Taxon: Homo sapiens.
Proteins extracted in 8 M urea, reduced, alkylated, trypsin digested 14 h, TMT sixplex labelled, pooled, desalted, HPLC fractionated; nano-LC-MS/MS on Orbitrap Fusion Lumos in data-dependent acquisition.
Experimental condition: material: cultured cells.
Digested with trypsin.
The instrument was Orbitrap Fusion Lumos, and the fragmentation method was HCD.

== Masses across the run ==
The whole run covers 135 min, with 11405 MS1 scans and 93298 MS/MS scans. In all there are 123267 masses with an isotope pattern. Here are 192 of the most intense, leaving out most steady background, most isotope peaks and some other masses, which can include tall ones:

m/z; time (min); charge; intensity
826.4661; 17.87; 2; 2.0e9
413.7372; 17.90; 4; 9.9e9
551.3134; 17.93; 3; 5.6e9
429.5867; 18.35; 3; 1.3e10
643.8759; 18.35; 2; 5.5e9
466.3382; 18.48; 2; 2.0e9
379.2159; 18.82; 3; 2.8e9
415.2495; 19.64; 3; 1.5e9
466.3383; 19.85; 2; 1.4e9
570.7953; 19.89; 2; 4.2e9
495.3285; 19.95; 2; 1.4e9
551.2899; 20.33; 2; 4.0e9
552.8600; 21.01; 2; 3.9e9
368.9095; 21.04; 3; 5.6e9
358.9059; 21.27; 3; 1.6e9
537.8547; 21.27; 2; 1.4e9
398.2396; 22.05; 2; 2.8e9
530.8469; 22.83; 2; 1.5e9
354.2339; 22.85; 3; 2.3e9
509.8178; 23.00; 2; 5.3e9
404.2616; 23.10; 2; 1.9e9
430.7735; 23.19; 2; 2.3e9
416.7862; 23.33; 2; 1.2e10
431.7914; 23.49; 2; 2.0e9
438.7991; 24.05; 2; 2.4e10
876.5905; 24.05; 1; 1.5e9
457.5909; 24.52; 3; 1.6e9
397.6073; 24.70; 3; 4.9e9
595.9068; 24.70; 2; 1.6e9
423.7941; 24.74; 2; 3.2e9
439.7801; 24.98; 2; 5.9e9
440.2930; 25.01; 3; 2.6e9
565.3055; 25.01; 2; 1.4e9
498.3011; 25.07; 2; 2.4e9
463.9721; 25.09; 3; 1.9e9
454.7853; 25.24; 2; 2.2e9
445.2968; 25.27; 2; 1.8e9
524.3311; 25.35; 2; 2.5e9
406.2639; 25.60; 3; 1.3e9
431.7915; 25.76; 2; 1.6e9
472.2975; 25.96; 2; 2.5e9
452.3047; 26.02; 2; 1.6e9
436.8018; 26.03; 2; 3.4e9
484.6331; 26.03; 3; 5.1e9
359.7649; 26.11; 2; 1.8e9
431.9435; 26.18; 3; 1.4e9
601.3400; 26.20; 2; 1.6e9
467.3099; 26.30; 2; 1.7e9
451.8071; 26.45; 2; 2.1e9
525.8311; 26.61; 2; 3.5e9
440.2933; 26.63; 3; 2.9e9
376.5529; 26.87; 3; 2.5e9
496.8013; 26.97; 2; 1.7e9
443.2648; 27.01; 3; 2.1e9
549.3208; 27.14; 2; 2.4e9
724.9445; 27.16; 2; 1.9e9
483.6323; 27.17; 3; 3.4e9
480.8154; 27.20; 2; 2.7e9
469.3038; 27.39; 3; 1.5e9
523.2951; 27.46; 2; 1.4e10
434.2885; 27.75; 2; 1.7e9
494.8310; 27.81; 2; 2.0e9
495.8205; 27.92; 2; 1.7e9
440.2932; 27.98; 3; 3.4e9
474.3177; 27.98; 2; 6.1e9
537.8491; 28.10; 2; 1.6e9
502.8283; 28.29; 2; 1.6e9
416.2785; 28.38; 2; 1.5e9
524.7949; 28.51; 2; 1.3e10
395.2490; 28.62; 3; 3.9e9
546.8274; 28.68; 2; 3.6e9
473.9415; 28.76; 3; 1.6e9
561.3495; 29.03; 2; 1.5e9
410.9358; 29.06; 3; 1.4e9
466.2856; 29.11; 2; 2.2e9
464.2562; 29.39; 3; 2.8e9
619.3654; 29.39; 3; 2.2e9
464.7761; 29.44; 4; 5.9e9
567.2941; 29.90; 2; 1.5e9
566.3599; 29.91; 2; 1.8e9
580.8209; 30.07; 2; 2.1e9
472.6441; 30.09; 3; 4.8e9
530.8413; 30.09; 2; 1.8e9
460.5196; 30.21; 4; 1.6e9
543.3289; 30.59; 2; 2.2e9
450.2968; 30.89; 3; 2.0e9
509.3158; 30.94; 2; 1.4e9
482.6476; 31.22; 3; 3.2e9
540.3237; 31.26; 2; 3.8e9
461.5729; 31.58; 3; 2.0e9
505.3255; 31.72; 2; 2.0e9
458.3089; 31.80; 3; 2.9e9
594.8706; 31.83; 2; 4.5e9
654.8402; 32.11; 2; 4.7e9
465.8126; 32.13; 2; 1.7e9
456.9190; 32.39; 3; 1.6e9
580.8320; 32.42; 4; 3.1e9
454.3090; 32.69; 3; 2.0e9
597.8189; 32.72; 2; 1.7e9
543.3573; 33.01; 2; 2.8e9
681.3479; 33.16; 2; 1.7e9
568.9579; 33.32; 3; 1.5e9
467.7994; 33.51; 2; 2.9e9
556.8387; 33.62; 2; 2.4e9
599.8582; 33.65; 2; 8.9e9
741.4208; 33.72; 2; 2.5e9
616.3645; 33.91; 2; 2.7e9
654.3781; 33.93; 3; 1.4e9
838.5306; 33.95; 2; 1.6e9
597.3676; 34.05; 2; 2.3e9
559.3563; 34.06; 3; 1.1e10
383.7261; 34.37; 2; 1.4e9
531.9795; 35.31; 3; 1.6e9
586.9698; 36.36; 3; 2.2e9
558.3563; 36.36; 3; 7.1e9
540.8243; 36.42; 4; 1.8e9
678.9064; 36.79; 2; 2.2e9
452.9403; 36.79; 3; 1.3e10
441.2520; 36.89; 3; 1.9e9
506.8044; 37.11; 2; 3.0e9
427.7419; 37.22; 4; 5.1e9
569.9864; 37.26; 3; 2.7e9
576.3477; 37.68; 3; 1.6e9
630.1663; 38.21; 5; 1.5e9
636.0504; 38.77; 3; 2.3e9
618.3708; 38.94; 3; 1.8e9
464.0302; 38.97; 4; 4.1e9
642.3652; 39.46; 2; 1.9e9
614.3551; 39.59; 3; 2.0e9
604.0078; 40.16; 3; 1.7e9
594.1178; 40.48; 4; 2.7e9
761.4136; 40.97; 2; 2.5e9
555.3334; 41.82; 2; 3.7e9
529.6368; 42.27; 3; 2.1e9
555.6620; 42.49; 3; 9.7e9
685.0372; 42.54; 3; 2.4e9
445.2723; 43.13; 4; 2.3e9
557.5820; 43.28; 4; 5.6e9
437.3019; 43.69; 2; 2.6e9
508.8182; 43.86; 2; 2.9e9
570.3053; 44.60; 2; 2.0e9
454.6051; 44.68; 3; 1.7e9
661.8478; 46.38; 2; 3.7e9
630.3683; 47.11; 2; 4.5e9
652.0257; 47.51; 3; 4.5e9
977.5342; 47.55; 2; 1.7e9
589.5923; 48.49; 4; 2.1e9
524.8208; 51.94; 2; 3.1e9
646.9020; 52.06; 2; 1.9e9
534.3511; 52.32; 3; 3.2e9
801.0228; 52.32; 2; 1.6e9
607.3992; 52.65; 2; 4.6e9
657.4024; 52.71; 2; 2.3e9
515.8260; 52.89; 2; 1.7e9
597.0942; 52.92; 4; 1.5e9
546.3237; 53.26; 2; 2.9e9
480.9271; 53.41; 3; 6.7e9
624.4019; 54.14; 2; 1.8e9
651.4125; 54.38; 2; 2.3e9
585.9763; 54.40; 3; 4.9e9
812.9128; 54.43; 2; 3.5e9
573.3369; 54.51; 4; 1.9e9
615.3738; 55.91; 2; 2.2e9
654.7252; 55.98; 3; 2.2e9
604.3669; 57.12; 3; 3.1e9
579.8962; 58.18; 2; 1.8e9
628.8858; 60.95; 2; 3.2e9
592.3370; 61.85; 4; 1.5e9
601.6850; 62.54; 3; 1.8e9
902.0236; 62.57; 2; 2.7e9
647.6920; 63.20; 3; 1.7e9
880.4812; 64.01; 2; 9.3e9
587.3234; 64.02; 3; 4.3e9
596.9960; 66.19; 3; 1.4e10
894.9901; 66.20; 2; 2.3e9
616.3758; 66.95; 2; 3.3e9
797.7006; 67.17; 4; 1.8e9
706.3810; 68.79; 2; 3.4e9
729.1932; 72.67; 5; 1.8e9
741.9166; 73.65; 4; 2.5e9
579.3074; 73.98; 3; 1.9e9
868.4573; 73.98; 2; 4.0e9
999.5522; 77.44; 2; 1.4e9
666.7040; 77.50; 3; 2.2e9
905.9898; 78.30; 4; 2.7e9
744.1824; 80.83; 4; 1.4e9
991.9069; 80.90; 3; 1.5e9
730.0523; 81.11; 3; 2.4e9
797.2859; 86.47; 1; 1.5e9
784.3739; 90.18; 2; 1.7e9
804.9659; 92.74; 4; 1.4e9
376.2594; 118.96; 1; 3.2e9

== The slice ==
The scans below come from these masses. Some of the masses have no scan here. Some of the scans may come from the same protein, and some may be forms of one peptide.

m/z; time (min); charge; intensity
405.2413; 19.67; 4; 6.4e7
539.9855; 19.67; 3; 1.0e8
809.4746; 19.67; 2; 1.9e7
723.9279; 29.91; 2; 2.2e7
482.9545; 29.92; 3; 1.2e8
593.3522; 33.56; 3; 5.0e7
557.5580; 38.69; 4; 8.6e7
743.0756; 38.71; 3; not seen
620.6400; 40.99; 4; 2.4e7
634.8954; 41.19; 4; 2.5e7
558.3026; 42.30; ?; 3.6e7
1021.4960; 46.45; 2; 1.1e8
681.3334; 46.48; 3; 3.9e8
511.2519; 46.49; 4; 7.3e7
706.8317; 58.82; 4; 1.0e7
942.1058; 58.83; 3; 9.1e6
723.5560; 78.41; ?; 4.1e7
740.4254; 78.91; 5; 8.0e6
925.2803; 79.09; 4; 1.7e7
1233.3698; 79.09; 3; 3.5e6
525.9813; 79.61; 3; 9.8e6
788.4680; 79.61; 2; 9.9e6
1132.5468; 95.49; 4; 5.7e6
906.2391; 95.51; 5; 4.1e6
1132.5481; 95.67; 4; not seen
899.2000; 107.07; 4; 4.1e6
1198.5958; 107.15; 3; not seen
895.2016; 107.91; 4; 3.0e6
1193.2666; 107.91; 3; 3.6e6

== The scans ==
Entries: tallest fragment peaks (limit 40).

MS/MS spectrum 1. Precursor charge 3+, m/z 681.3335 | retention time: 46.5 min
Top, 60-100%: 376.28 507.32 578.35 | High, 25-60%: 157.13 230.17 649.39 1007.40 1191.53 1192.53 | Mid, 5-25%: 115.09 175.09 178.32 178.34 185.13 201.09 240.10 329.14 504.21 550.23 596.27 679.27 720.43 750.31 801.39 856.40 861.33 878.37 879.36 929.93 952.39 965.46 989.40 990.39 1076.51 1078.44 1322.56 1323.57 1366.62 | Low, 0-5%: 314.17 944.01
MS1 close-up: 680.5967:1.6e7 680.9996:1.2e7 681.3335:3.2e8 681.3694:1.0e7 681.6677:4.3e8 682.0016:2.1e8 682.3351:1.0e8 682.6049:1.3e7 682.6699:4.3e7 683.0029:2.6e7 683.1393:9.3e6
Plausible peptides:
1. LAEQAERYDDMAAAMK(tmt), 0.99
Matched peaks: 157.13 is a2, 185.13 is b2, 201.09 is internal AE, 230.17 is whole tag, 314.17 is b3, 329.14 is internal AEQ, 376.28 is y1, 507.32 is y2, 550.23 is internal RYDD, 578.35 is y3, 596.27 is b10++, 649.39 is y4, 720.43 is y5, 856.40 is y13-NH3++, 1076.51 is b9, 1191.53 is b10, 1192.53 is b10 iso1, 1322.56 is b11

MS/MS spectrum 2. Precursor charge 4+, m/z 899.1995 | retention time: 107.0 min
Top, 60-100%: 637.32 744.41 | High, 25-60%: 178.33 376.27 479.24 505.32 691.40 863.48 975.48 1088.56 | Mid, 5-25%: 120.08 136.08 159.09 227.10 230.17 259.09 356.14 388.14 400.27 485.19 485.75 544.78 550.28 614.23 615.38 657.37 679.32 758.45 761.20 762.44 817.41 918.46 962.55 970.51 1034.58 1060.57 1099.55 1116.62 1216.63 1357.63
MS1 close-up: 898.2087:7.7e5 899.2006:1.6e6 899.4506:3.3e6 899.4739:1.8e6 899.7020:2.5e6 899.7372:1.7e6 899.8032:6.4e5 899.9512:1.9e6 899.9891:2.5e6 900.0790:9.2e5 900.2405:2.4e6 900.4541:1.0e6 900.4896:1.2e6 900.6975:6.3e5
Plausible peptides:
1. (tmt)-AVTNEPEEEELATLSEEEIAM(ox)AVTAWEK(tmt), 0.90
Matched peaks: 159.09 is imm W, 227.10 is internal EP, 230.17 is whole tag, 259.09 is internal EE, 356.14 is internal EPE, 376.27 is y1, 400.27 is b2, 485.19 is internal EPEE, 505.32 is y2, 614.23 is internal PEEEE, 691.40 is y3, 744.41 is b5, 762.44 is y4, 863.48 is y5, 962.55 is y6, 970.51 is b7, 1099.55 is b8, 1116.62 is y8-CH4SO, 1357.63 is b10

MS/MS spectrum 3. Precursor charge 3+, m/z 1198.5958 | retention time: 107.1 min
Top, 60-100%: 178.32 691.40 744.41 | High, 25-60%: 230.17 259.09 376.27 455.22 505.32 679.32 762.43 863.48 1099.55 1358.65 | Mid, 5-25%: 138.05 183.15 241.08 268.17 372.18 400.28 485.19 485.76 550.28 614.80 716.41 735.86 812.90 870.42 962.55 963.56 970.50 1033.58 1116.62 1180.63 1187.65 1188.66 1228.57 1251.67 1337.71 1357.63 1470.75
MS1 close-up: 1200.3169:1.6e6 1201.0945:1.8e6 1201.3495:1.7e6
The same neutral mass as scan 2, at another charge and at about the same time. The peaks in common include scan 2's b8, b10, y1, y2, y3, y4, y5 and y6.
Plausible peptides:
1. (tmt)-AVTNEPEEEELATLSEEEIAM(ox)AVTAWEK(tmt), 0.99
Matched peaks: 230.17 is whole tag, 241.08 is internal EE-H2O, 259.09 is internal EE, 372.18 is internal EEL, 376.27 is y1, 400.28 is b2, 505.32 is y2, 691.40 is y3, 716.41 is a5, 744.41 is b5, 762.43 is y4, 863.48 is y5, 962.55 is y6, 970.50 is b7, 1033.58 is y7, 1099.55 is b8, 1116.62 is y8-CH4SO, 1180.63 is y8, 1187.65 is y9-CH4SO, 1188.66 is y9-CH4SO iso1, 1228.57 is b9, 1251.67 is y9, 1357.63 is b10

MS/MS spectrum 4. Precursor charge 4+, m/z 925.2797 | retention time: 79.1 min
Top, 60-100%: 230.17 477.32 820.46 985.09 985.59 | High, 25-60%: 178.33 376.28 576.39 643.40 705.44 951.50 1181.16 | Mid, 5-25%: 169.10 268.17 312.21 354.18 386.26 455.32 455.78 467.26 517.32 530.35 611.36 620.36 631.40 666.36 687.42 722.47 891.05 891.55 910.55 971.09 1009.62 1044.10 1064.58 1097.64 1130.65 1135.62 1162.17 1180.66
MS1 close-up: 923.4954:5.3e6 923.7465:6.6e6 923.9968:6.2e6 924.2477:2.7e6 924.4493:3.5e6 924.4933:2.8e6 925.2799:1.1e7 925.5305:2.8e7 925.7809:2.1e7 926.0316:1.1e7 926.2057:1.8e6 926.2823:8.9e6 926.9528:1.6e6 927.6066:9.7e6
Plausible peptides:
1. TSPK(tmt)PAVVETVTTAK(tmt)PQQIQALMDEVTK(tmt), 0.99
Matched peaks: 169.10 is internal PA, 230.17 is whole tag, 268.17 is internal PAV, 354.18 is internal PQQ, 376.28 is y1, 455.32 is internal PK(tmt), 455.78 is b7++, 467.26 is internal PQQI, 477.32 is y2, 530.35 is internal TAK(tmt), 576.39 is y3, 611.36 is b10-H2O++, 620.36 is b10++, 631.40 is internal TTAK(tmt), 643.40 is b4, 666.36 is internal PQQIQA, 687.42 is y4-H2O, 705.44 is y4, 722.47 is internal PK(tmt)PAV, 820.46 is y5, 910.55 is b7, 951.50 is y6, 985.09 is b15++, 985.59 is b15++ iso1, 1009.62 is b8, 1044.10 is y14++, 1064.58 is y7, 1097.64 is b17++, 1135.62 is y8, 1180.66 is y17++, 1181.16 is y17++ iso1

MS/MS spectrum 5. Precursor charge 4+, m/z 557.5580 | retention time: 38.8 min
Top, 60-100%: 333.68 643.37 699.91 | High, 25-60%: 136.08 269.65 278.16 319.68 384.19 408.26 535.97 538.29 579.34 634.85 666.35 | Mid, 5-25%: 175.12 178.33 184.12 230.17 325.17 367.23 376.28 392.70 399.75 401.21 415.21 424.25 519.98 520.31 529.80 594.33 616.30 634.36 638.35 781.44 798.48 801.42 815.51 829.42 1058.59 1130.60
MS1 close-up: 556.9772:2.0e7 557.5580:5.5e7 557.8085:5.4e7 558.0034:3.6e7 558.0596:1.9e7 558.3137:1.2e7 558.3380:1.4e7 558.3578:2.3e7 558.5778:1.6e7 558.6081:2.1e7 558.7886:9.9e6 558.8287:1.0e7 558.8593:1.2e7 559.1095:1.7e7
Plausible peptides:
1. (tmt)-HGNQYIQVNEPWK(tmt)R, 0.99
Matched peaks: 136.08 is imm Y, 175.12 is y1, 184.12 is b1++, 230.17 is whole tag, 269.65 is b3++, 325.17 is b4-NH3++, 333.68 is b4++, 367.23 is b1, 399.75 is y4-NH3++, 408.26 is y4++, 415.21 is b5++, 424.25 is b2, 529.80 is y6++, 538.29 is b3, 579.34 is y7++, 634.36 is y8-H2O++, 634.85 is y8-NH3++, 638.35 is a4, 643.37 is y8++, 666.35 is b4, 699.91 is y9++, 781.44 is y10++, 798.48 is y4-NH3, 801.42 is a5, 815.51 is y4, 829.42 is b5, 1058.59 is y6

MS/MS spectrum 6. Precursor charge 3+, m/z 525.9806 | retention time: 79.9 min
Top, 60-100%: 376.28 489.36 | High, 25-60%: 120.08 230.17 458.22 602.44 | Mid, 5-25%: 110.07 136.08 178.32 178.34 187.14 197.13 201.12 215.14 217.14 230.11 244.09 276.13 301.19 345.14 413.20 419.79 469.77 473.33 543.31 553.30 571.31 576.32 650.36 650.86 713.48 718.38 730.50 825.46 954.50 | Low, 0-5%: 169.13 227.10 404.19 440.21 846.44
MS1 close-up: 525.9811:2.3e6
Plausible peptides:
1. ITQDIFQQLLK(tmt), 0.99
Matched peaks: 120.08 is imm F, 187.14 is a2, 197.13 is b2-H2O, 215.14 is b2, 230.11 is internal TQ, 230.17 is whole tag, 244.09 is internal QD, 276.13 is internal FQ, 345.14 is internal TQD, 376.28 is y1, 404.19 is internal FQQ, 440.21 is b4-H2O, 458.22 is b4, 489.36 is y2, 543.31 is a5, 553.30 is b5-H2O, 571.31 is b5, 602.44 is y3, 713.48 is y4-NH3, 718.38 is b6, 730.50 is y4, 846.44 is b7

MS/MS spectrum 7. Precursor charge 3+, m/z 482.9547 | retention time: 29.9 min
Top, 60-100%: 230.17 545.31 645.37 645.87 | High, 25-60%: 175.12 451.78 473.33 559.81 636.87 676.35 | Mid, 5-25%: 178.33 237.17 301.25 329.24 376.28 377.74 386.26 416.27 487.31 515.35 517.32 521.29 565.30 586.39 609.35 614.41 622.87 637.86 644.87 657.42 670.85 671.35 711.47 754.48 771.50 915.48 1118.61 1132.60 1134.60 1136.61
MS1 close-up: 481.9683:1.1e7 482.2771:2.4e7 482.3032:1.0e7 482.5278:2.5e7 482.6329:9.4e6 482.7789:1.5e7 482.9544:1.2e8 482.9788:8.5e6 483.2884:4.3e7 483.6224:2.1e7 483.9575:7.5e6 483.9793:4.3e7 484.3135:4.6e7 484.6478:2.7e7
Plausible peptides:
1. (tmt)-VSEMPAAK(tmt)R, 0.99
Matched peaks: 175.12 is y1, 230.17 is whole tag, 301.25 is a1, 329.24 is b1, 377.74 is y5-NH3++, 386.26 is y5++, 416.27 is b2, 451.78 is y6++, 515.35 is y2-NH3, 517.32 is a3, 545.31 is b3, 559.81 is y8++, 586.39 is y3-NH3, 636.87 is b8++, 657.42 is y4-NH3, 676.35 is b4, 754.48 is y5-NH3, 771.50 is y5, 915.48 is b7, 1118.61 is y8

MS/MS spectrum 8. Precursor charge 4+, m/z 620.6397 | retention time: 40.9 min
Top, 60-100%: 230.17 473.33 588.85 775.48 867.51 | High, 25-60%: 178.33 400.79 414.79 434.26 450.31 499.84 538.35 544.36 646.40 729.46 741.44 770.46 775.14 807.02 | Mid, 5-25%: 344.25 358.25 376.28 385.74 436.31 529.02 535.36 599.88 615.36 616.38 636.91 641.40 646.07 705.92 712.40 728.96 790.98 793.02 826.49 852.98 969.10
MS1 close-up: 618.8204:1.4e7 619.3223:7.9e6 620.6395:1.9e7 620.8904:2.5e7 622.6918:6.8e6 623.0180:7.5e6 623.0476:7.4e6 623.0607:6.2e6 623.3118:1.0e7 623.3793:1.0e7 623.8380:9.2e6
Plausible peptides:
1. (tmt)-K(tmt)QLAVAEGK(tmt)PPEAPK(tmt), 0.99
Matched peaks: 230.17 is whole tag, 358.25 is b2++, 376.28 is y1, 385.74 is y5++, 414.79 is b3++, 434.26 is y6++, 450.31 is b4++, 473.33 is y2, 499.84 is b5++, 535.36 is b6++, 538.35 is b9+++, 544.36 is y3, 599.88 is b7++, 616.38 is prec-NH3++++, 641.40 is y8++, 646.07 is b12+++, 646.40 is b12+++ iso1, 705.92 is y9++, 741.44 is y10++, 770.46 is y5, 790.98 is y11++, 807.02 is b9++, 826.49 is y12++, 867.51 is y6

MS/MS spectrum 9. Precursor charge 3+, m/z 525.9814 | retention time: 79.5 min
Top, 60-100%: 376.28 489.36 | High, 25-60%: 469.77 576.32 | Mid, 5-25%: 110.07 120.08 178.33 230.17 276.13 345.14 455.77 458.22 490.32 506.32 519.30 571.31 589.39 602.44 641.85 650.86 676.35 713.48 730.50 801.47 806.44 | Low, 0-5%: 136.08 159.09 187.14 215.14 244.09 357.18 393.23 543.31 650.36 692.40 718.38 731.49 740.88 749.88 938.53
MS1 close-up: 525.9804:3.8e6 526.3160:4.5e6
Same precursor as scan 6 and at about the same time. The peaks in common include that scan's b2, b4, b5, b6, y1, y2, y3 and y4.
Plausible peptides:
1. ITQDIFQQLLK(tmt), 0.99
Matched peaks: 120.08 is imm F, 187.14 is a2, 215.14 is b2, 230.17 is whole tag, 244.09 is internal QD, 276.13 is internal FQ, 345.14 is internal TQD, 357.18 is internal QDI, 376.28 is y1, 458.22 is b4, 489.36 is y2, 543.31 is a5, 571.31 is b5, 602.44 is y3, 713.48 is y4-NH3, 718.38 is b6, 730.50 is y4

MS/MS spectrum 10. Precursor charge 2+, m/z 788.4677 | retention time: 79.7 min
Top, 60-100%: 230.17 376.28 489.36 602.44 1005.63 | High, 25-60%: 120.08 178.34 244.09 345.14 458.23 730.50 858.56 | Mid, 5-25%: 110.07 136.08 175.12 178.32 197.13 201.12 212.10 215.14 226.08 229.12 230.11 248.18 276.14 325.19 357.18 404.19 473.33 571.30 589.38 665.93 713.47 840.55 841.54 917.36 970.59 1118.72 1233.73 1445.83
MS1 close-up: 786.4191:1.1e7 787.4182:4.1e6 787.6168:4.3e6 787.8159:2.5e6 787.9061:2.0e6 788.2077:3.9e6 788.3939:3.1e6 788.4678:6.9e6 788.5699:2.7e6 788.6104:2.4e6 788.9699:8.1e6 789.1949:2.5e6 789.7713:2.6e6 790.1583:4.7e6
Same neutral mass as scan 6, in a different charge state and at about the same time. Shared peaks include scan 6's b2, b4, b5, y1, y2, y3 and y4.
Plausible peptides:
1. ITQDIFQQLLK(tmt), 0.99
Matched peaks: 120.08 is imm F, 197.13 is b2-H2O, 201.12 is internal DI-CO, 212.10 is internal TQ-H2O, 215.14 is b2, 229.12 is internal DI, 230.11 is internal TQ, 230.17 is whole tag, 244.09 is internal QD, 276.14 is internal FQ, 325.19 is b3-H2O, 345.14 is internal TQD, 357.18 is internal QDI, 376.28 is y1, 404.19 is internal FQQ, 458.23 is b4, 489.36 is y2, 571.30 is b5, 602.44 is y3, 713.47 is y4-NH3, 730.50 is y4, 841.54 is y5-NH3, 858.56 is y5, 1005.63 is y6, 1118.72 is y7, 1233.73 is y8, 1445.83 is y10-NH3

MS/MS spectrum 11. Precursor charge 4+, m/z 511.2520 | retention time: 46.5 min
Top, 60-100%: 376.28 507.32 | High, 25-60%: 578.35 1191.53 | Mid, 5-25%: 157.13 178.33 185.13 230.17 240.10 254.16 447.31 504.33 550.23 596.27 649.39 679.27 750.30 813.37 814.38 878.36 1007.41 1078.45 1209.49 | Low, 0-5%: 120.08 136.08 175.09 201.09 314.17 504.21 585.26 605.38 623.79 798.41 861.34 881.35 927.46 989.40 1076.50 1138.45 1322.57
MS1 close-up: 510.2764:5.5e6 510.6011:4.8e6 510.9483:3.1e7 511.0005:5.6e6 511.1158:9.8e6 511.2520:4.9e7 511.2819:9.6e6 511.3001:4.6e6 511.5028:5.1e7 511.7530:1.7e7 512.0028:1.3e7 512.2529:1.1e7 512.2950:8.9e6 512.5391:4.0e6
Same neutral mass as scan 1, in a different charge state and at about the same time. Shared peaks include scan 1's b9, b10, b10++, b11, y1, y2, y3 and y4.
Plausible peptides:
1. LAEQAERYDDMAAAMK(tmt), 0.99
Matched peaks: 136.08 is imm Y, 157.13 is a2, 185.13 is b2, 201.09 is internal AE, 230.17 is whole tag, 254.16 is y2++, 314.17 is b3, 376.28 is y1, 507.32 is y2, 550.23 is internal RYDD, 578.35 is y3, 596.27 is b10++, 649.39 is y4, 798.41 is b7, 1076.50 is b9, 1191.53 is b10, 1322.57 is b11

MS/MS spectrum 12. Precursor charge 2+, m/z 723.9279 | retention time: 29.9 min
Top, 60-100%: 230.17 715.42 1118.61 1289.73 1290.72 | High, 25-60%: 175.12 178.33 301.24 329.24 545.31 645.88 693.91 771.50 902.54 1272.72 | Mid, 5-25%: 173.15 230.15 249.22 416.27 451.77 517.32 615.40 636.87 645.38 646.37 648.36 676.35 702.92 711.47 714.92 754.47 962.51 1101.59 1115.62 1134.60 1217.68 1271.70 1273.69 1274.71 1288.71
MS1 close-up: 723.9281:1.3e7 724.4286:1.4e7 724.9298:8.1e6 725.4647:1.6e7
The same neutral mass as scan 7, in a different charge state and at about the same time. The peaks in common include that scan's b2, b3, b4, b8++, y1, y5, y6++ and y8.
Plausible peptides:
1. (tmt)-VSEMPAAK(tmt)R, 0.99
Matched peaks: 175.12 is y1, 230.17 is whole tag, 301.24 is a1, 329.24 is b1, 416.27 is b2, 451.77 is y6++, 517.32 is a3, 545.31 is b3, 636.87 is b8++, 648.36 is a4, 676.35 is b4, 714.92 is prec-H2O++, 715.42 is prec-NH3++, 754.47 is y5-NH3, 771.50 is y5, 902.54 is y6, 1101.59 is y8-NH3, 1118.61 is y8, 1272.72 is b8

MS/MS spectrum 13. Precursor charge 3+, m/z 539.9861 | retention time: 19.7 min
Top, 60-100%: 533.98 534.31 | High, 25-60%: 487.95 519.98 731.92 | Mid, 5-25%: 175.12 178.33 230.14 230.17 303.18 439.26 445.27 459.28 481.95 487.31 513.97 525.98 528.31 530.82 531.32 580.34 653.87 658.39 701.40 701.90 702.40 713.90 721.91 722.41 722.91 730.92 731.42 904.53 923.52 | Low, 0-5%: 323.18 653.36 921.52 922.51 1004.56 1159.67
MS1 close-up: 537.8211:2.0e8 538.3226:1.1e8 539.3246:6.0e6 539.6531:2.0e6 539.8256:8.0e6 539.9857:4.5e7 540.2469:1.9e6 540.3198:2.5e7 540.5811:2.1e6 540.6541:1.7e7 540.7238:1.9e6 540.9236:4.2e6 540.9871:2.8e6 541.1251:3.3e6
Plausible peptides:
1. (tmt)-IK(tmt)GSEADRQR, 0.90
Matched peaks: 175.12 is y1, 230.14 is y3++, 230.17 is whole tag, 303.18 is y2, 323.18 is y5++, 459.28 is y3, 487.31 is b5++, 533.98 is prec-H2O+++, 534.31 is prec-NH3+++, 580.34 is b7++, 658.39 is b8++, 713.90 is b9-NH3++, 722.41 is b9++, 722.91 is b9++ iso1, 1159.67 is b7

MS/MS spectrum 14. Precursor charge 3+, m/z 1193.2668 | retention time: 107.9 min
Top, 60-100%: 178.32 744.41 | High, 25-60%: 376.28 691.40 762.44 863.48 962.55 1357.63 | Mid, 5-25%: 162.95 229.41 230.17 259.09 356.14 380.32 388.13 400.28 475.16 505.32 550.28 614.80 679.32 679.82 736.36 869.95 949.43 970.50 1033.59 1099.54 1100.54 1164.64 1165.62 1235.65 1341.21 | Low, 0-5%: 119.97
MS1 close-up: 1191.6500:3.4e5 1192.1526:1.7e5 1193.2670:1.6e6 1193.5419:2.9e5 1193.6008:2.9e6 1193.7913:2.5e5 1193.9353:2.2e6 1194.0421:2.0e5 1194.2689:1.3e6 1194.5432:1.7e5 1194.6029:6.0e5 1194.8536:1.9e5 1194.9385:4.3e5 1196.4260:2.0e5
Compared with scan 3, this peptide measures about 15.99 Da lighter. Shared peaks include scan 3's b10, y1, y2, y3, y4, y5, y6 and y7. Moved by the same mass: scan 3's y8 to 1164.64.
Plausible peptides:
1. (tmt)-AVTNEPEEEELATLSEEEIAMAVTAWEK(tmt), 0.99
Matched peaks: 230.17 is whole tag, 259.09 is internal EE, 356.14 is internal EPE, 376.28 is y1, 400.28 is b2, 475.16 is internal SEEE, 505.32 is y2, 691.40 is y3, 744.41 is b5, 762.44 is y4, 863.48 is y5, 962.55 is y6, 970.50 is b7, 1033.59 is y7, 1099.54 is b8, 1100.54 is b8 iso1, 1164.64 is y8, 1235.65 is y9, 1357.63 is b10

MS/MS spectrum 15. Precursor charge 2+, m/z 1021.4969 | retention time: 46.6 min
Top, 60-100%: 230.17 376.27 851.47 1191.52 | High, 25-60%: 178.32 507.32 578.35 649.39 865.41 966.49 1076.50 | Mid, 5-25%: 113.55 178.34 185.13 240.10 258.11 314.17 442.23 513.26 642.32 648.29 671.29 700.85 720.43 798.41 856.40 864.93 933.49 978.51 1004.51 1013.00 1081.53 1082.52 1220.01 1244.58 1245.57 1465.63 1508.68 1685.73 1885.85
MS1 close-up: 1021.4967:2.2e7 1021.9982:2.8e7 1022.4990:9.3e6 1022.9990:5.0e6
The same neutral mass as scan 11, in a different charge state and at about the same time. Shared peaks include that scan's b3, b7, b9, b10, y1, y2, y3 and y4.
Plausible peptides:
1. LAEQAERYDDMAAAMK(tmt), 0.99
Matched peaks: 185.13 is b2, 230.17 is whole tag, 240.10 is internal EQ-H2O, 258.11 is internal EQ, 314.17 is b3, 376.27 is y1, 442.23 is b4, 507.32 is y2, 513.26 is b5, 578.35 is y3, 642.32 is b6, 649.39 is y4, 700.85 is y10++, 720.43 is y5, 798.41 is b7, 851.47 is y6, 856.40 is y13-NH3++, 864.93 is y13++, 966.49 is y7, 1076.50 is b9, 1081.53 is y8, 1191.52 is b10, 1244.58 is y9

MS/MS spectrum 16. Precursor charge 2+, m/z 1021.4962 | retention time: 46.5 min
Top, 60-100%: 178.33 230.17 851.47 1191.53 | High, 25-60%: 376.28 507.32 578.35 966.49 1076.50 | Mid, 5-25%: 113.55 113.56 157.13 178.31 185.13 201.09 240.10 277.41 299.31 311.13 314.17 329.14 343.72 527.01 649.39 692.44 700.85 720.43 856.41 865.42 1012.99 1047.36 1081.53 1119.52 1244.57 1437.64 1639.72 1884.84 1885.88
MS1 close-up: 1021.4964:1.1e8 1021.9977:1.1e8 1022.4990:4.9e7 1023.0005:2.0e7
The same neutral mass as scan 1, at another charge and at about the same time. Shared peaks include that scan's b3, b9, b10, y1, y2, y3, y4 and y5.
Plausible peptides:
1. LAEQAERYDDMAAAMK(tmt), 0.99
Matched peaks: 157.13 is a2, 185.13 is b2, 201.09 is internal AE, 230.17 is whole tag, 311.13 is internal AEQ-H2O, 314.17 is b3, 329.14 is internal AEQ, 376.28 is y1, 507.32 is y2, 578.35 is y3, 649.39 is y4, 700.85 is y10++, 720.43 is y5, 851.47 is y6, 966.49 is y7, 1012.99 is prec-NH3++, 1076.50 is b9, 1081.53 is y8, 1191.53 is b10, 1244.57 is y9

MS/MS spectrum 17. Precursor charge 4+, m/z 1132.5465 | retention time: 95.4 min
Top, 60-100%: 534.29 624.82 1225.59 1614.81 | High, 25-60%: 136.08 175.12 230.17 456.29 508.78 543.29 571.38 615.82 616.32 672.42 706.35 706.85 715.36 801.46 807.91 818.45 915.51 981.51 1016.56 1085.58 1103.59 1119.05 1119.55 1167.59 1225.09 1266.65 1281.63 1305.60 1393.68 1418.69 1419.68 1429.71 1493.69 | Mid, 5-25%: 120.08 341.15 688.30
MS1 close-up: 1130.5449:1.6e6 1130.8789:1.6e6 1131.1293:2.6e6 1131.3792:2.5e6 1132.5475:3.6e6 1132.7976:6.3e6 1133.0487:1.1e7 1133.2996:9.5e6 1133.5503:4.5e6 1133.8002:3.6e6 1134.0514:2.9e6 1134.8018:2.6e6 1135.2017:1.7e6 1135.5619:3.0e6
Plausible peptides:
1. K(tmt)GGVTENTSYYIFTQC(cam)PDGAFEAFPVHNWYNFTPLAR, 0.99
Matched peaks: 120.08 is imm F, 136.08 is imm Y, 175.12 is y1, 230.17 is whole tag, 341.15 is internal PDGA, 456.29 is y4, 508.78 is b8++, 543.29 is b9-H2O++, 571.38 is b4, 624.82 is b10-H2O++, 672.42 is b5, 706.35 is b11-H2O++, 706.85 is b11-NH3++, 715.36 is b11++, 801.46 is b6, 807.91 is y13++, 818.45 is y7, 915.51 is b7, 981.51 is y8, 1016.56 is b8, 1085.58 is b9-H2O, 1103.59 is b9, 1119.05 is y19++, 1119.55 is y19++ iso1, 1167.59 is y9, 1225.09 is y21++, 1225.59 is y21++ iso1, 1266.65 is b10, 1281.63 is y10, 1418.69 is y11, 1429.71 is b11, 1614.81 is y13

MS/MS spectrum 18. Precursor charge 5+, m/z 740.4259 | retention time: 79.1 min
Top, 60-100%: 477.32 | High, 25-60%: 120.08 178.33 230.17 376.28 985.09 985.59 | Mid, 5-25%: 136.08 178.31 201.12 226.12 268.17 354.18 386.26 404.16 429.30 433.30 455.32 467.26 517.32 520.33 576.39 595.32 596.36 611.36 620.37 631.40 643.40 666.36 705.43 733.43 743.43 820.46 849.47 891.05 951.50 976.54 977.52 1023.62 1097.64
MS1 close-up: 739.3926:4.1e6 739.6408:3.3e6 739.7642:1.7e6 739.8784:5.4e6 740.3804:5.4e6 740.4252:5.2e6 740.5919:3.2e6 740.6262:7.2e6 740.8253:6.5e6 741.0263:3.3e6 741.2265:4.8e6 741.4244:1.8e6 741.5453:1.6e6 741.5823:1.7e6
The same neutral mass as scan 4, in a different charge state and at about the same time. Recurring here: that scan's b15++, b17++, y1, y2, y3, y4, y5 and y6.
Plausible peptides:
1. TSPK(tmt)PAVVETVTTAK(tmt)PQQIQALMDEVTK(tmt), 0.90
Matched peaks: 201.12 is internal TV, 226.12 is internal PQ, 230.17 is whole tag, 268.17 is internal PAV, 354.18 is internal PQQ, 376.28 is y1, 429.30 is internal AK(tmt), 455.32 is internal PK(tmt), 467.26 is internal PQQI, 477.32 is y2, 576.39 is y3, 611.36 is b10-H2O++, 620.37 is b10++, 631.40 is internal TTAK(tmt), 643.40 is b4, 666.36 is internal PQQIQA, 705.43 is y4, 820.46 is y5, 951.50 is y6, 985.09 is b15++, 985.59 is b15++ iso1, 1097.64 is b17++

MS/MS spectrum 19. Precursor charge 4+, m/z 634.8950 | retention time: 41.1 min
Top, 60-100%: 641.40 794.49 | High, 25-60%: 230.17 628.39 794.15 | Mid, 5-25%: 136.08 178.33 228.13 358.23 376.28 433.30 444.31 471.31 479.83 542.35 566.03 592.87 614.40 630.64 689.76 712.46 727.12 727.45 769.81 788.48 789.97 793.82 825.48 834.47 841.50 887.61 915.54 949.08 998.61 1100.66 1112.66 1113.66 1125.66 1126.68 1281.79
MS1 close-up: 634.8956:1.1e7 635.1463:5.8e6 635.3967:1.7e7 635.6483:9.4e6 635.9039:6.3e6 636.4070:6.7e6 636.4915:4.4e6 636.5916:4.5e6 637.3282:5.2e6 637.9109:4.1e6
Plausible peptides:
1. (tmt)-QLAVAEGK(tmt)PPEAPK(tmt)GK(tmt), 0.99
Matched peaks: 230.17 is whole tag, 358.23 is b1, 376.28 is y1, 433.30 is y2, 444.31 is y4++, 471.31 is b2, 479.83 is y5++, 542.35 is b3, 566.03 is y10+++, 592.87 is y7++, 628.39 is b8++, 630.64 is prec-NH3++++, 641.40 is y8++, 712.46 is b5, 727.12 is y15+++, 727.45 is y15+++ iso1, 789.97 is b11++, 825.48 is b12++, 841.50 is b6, 887.61 is y4, 1281.79 is y8

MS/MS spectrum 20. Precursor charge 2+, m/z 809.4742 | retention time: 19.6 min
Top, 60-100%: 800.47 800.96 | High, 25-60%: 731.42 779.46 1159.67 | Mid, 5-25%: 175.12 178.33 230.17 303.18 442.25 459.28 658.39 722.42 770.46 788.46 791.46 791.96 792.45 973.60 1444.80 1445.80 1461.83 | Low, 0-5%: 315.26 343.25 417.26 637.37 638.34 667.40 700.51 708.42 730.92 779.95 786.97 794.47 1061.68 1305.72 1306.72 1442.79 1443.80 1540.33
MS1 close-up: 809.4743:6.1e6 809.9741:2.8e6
Same neutral mass as scan 13, at another charge and at about the same time. Shared peaks include that scan's b7, b8++, b9++, y1, y2 and y3.
Plausible peptides:
1. (tmt)-IK(tmt)GSEADRQR, 0.99
Matched peaks: 175.12 is y1, 230.17 is whole tag, 303.18 is y2, 315.26 is a1, 343.25 is b1, 442.25 is y3-NH3, 459.28 is y3, 638.34 is y9++, 658.39 is b8++, 700.51 is b2, 722.42 is b9++, 800.47 is prec-H2O++, 800.96 is prec-NH3++, 973.60 is b5, 1159.67 is b7

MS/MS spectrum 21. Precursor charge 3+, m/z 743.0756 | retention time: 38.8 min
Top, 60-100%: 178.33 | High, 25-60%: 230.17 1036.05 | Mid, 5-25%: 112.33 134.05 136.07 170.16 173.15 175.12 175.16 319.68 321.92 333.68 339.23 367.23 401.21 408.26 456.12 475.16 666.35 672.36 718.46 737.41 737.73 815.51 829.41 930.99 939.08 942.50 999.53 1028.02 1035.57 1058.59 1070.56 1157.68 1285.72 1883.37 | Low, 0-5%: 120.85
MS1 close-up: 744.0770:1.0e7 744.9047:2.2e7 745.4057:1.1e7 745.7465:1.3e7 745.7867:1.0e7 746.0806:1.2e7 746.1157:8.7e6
Same neutral mass as scan 5, in a different charge state and at about the same time. Recurring here: scan 5's b1, b4, b4++, b5, y1, y4, y4++ and y6.
Plausible peptides:
1. (tmt)-HGNQYIQVNEPWK(tmt)R, 0.99
Matched peaks: 136.07 is imm Y, 175.12 is y1, 230.17 is whole tag, 333.68 is b4++, 339.23 is a1, 367.23 is b1, 408.26 is y4++, 666.35 is b4, 718.46 is y3, 815.51 is y4, 829.41 is b5, 930.99 is y13++, 942.50 is b6, 1058.59 is y6, 1070.56 is b7, 1285.72 is y8

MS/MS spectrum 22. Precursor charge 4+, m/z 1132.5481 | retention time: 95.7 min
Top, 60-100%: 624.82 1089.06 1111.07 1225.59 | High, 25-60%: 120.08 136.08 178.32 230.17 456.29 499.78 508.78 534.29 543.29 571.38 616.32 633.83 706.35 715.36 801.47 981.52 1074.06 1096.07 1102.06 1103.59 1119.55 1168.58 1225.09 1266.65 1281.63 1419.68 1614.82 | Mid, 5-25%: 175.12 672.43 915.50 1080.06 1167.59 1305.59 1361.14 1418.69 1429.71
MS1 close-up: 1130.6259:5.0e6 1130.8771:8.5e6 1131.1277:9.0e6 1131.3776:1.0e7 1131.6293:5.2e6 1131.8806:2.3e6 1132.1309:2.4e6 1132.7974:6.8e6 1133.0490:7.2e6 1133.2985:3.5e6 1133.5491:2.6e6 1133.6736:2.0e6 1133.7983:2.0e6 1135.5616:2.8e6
Plausible peptides:
1. (tmt)-KGGVTENTSYYIFTQC(cam)PDGAFEAFPVHNWYNFTPLAR, 0.45
2. K(tmt)GGVTENTSYYIFTQC(cam)PDGAFEAFPVHNWYNFTPLAR, 0.45
The doubt is over which residue is modified.
Matched peaks, taking the likeliest candidate: 120.08 is imm F, 136.08 is imm Y, 175.12 is y1, 230.17 is whole tag, 456.29 is y4, 499.78 is b8-H2O++, 508.78 is b8++, 543.29 is b9-H2O++, 571.38 is b4, 624.82 is b10-H2O++, 633.83 is b10++, 672.43 is b5, 706.35 is b11-H2O++, 715.36 is b11++, 801.47 is b6, 915.50 is b7, 981.52 is y8, 1103.59 is b9, 1167.59 is y9, 1225.09 is y21++, 1225.59 is y21++ iso1, 1266.65 is b10, 1281.63 is y10, 1418.69 is y11, 1429.71 is b11, 1614.82 is y13

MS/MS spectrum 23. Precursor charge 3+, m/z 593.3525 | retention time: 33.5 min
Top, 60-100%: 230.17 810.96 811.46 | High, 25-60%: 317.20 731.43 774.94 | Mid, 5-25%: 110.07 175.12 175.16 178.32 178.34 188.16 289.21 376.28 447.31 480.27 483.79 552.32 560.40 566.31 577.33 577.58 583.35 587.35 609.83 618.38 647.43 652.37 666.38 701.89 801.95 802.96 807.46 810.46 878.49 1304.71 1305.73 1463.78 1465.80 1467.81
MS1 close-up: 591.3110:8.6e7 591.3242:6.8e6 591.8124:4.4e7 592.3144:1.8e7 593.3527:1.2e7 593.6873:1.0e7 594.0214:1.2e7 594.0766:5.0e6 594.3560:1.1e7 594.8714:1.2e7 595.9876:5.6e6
Plausible peptides:
1. (tmt)-SPEK(tmt)AC(cam)SLAK(tmt), 0.99
Matched peaks: 230.17 is whole tag, 289.21 is a1, 317.20 is b1, 376.28 is y1, 447.31 is y2, 560.40 is y3, 566.31 is b6++, 587.35 is prec-H2O+++, 609.83 is b7++, 618.38 is y7++, 647.43 is y4, 666.38 is b8++, 701.89 is b9++, 731.43 is y9++, 807.46 is y5, 878.49 is y6

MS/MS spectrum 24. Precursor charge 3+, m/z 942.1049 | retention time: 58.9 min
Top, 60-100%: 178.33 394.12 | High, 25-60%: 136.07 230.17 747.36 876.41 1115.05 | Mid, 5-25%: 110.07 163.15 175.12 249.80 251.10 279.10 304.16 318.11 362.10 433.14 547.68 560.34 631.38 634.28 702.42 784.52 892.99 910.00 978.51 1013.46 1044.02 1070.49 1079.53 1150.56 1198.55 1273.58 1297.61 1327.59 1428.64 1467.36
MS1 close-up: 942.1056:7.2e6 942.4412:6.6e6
Plausible peptides:
1. YDDMAAAMK(tmt)AVTEQGHELSNEER, 0.99
Matched peaks: 110.07 is imm H, 136.07 is imm Y, 175.12 is y1, 230.17 is whole tag, 251.10 is a2, 279.10 is b2, 304.16 is y2, 318.11 is internal DMA, 362.10 is internal DDM, 394.12 is b3, 560.34 is internal AMK(tmt), 634.28 is y5, 747.36 is y6, 876.41 is y7, 978.51 is y15++, 1013.46 is y8, 1044.02 is y16++, 1070.49 is y9, 1079.53 is y17++, 1115.05 is y18++, 1150.56 is y19++, 1198.55 is y10, 1297.61 is b10, 1327.59 is y11, 1428.64 is y12

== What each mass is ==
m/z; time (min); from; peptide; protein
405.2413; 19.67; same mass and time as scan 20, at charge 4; (tmt)-IK(tmt)GSEADRQR; MARS1
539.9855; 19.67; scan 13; (tmt)-IK(tmt)GSEADRQR; MARS1
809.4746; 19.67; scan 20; (tmt)-IK(tmt)GSEADRQR; MARS1
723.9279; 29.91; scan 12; (tmt)-VSEMPAAK(tmt)R; GTF2F1
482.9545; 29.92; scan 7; (tmt)-VSEMPAAK(tmt)R; GTF2F1
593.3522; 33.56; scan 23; (tmt)-SPEK(tmt)AC(cam)SLAK(tmt); YWHAB (or a close relative)
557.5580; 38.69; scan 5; (tmt)-HGNQYIQVNEPWK(tmt)R; MARS1
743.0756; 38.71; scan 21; (tmt)-HGNQYIQVNEPWK(tmt)R; MARS1
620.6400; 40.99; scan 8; (tmt)-K(tmt)QLAVAEGK(tmt)PPEAPK(tmt); MARS1
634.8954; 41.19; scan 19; (tmt)-QLAVAEGK(tmt)PPEAPK(tmt)GK(tmt); MARS1
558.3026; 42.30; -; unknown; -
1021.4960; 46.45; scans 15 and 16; LAEQAERYDDMAAAMK(tmt); YWHAB (or a close relative)
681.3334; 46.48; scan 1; LAEQAERYDDMAAAMK(tmt); YWHAB (or a close relative)
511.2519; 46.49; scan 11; LAEQAERYDDMAAAMK(tmt); YWHAB (or a close relative)
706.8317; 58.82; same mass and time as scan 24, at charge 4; YDDMAAAMK(tmt)AVTEQGHELSNEER; YWHAB
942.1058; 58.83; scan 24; YDDMAAAMK(tmt)AVTEQGHELSNEER; YWHAB
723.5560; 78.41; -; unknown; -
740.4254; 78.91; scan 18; TSPK(tmt)PAVVETVTTAK(tmt)PQQIQALMDEVTK(tmt); MARS1
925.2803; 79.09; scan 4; TSPK(tmt)PAVVETVTTAK(tmt)PQQIQALMDEVTK(tmt); MARS1
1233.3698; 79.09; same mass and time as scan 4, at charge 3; TSPK(tmt)PAVVETVTTAK(tmt)PQQIQALMDEVTK(tmt); MARS1
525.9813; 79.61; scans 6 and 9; ITQDIFQQLLK(tmt); MARS1
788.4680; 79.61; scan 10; ITQDIFQQLLK(tmt); MARS1
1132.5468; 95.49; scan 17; K(tmt)GGVTENTSYYIFTQC(cam)PDGAFEAFPVHNWYNFTPLAR; GTF2F1
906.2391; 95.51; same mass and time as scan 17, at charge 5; K(tmt)GGVTENTSYYIFTQC(cam)PDGAFEAFPVHNWYNFTPLAR; GTF2F1
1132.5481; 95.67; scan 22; (tmt)-KGGVTENTSYYIFTQC(cam)PDGAFEAFPVHNWYNFTPLAR (site uncertain); GTF2F1
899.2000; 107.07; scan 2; (tmt)-AVTNEPEEEELATLSEEEIAM(ox)AVTAWEK(tmt); MARS1
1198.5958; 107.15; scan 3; (tmt)-AVTNEPEEEELATLSEEEIAM(ox)AVTAWEK(tmt); MARS1
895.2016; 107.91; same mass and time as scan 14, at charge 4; (tmt)-AVTNEPEEEELATLSEEEIAMAVTAWEK(tmt); MARS1
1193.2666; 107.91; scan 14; (tmt)-AVTNEPEEEELATLSEEEIAMAVTAWEK(tmt); MARS1

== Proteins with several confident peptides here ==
- Scans 1, 11, 15, 16, 23 and 24: 3 peptides of 14-3-3 protein beta/alpha (YWHAB, P31946). These scans cover residues 14-43 and 186-195 of its 246 residues. 2 of the peptides could also come from a close relative.
- Scans 2, 3, 4, 5, 6, 8, 9, 10, 13, 14, 18, 19, 20 and 21: 7 peptides of Methionine--tRNA ligase, cytoplasmic (MARS1, P56192). These scans cover residues 215-242, 365-375, 714-737, 824-851 and 881-897 of its 900 residues.
- Scans 7, 12, 17 and 22: 2 peptides of General transcription factor IIF subunit 1 (GTF2F1, P35269). These scans cover residues 115-151 and 414-422 of its 517 residues.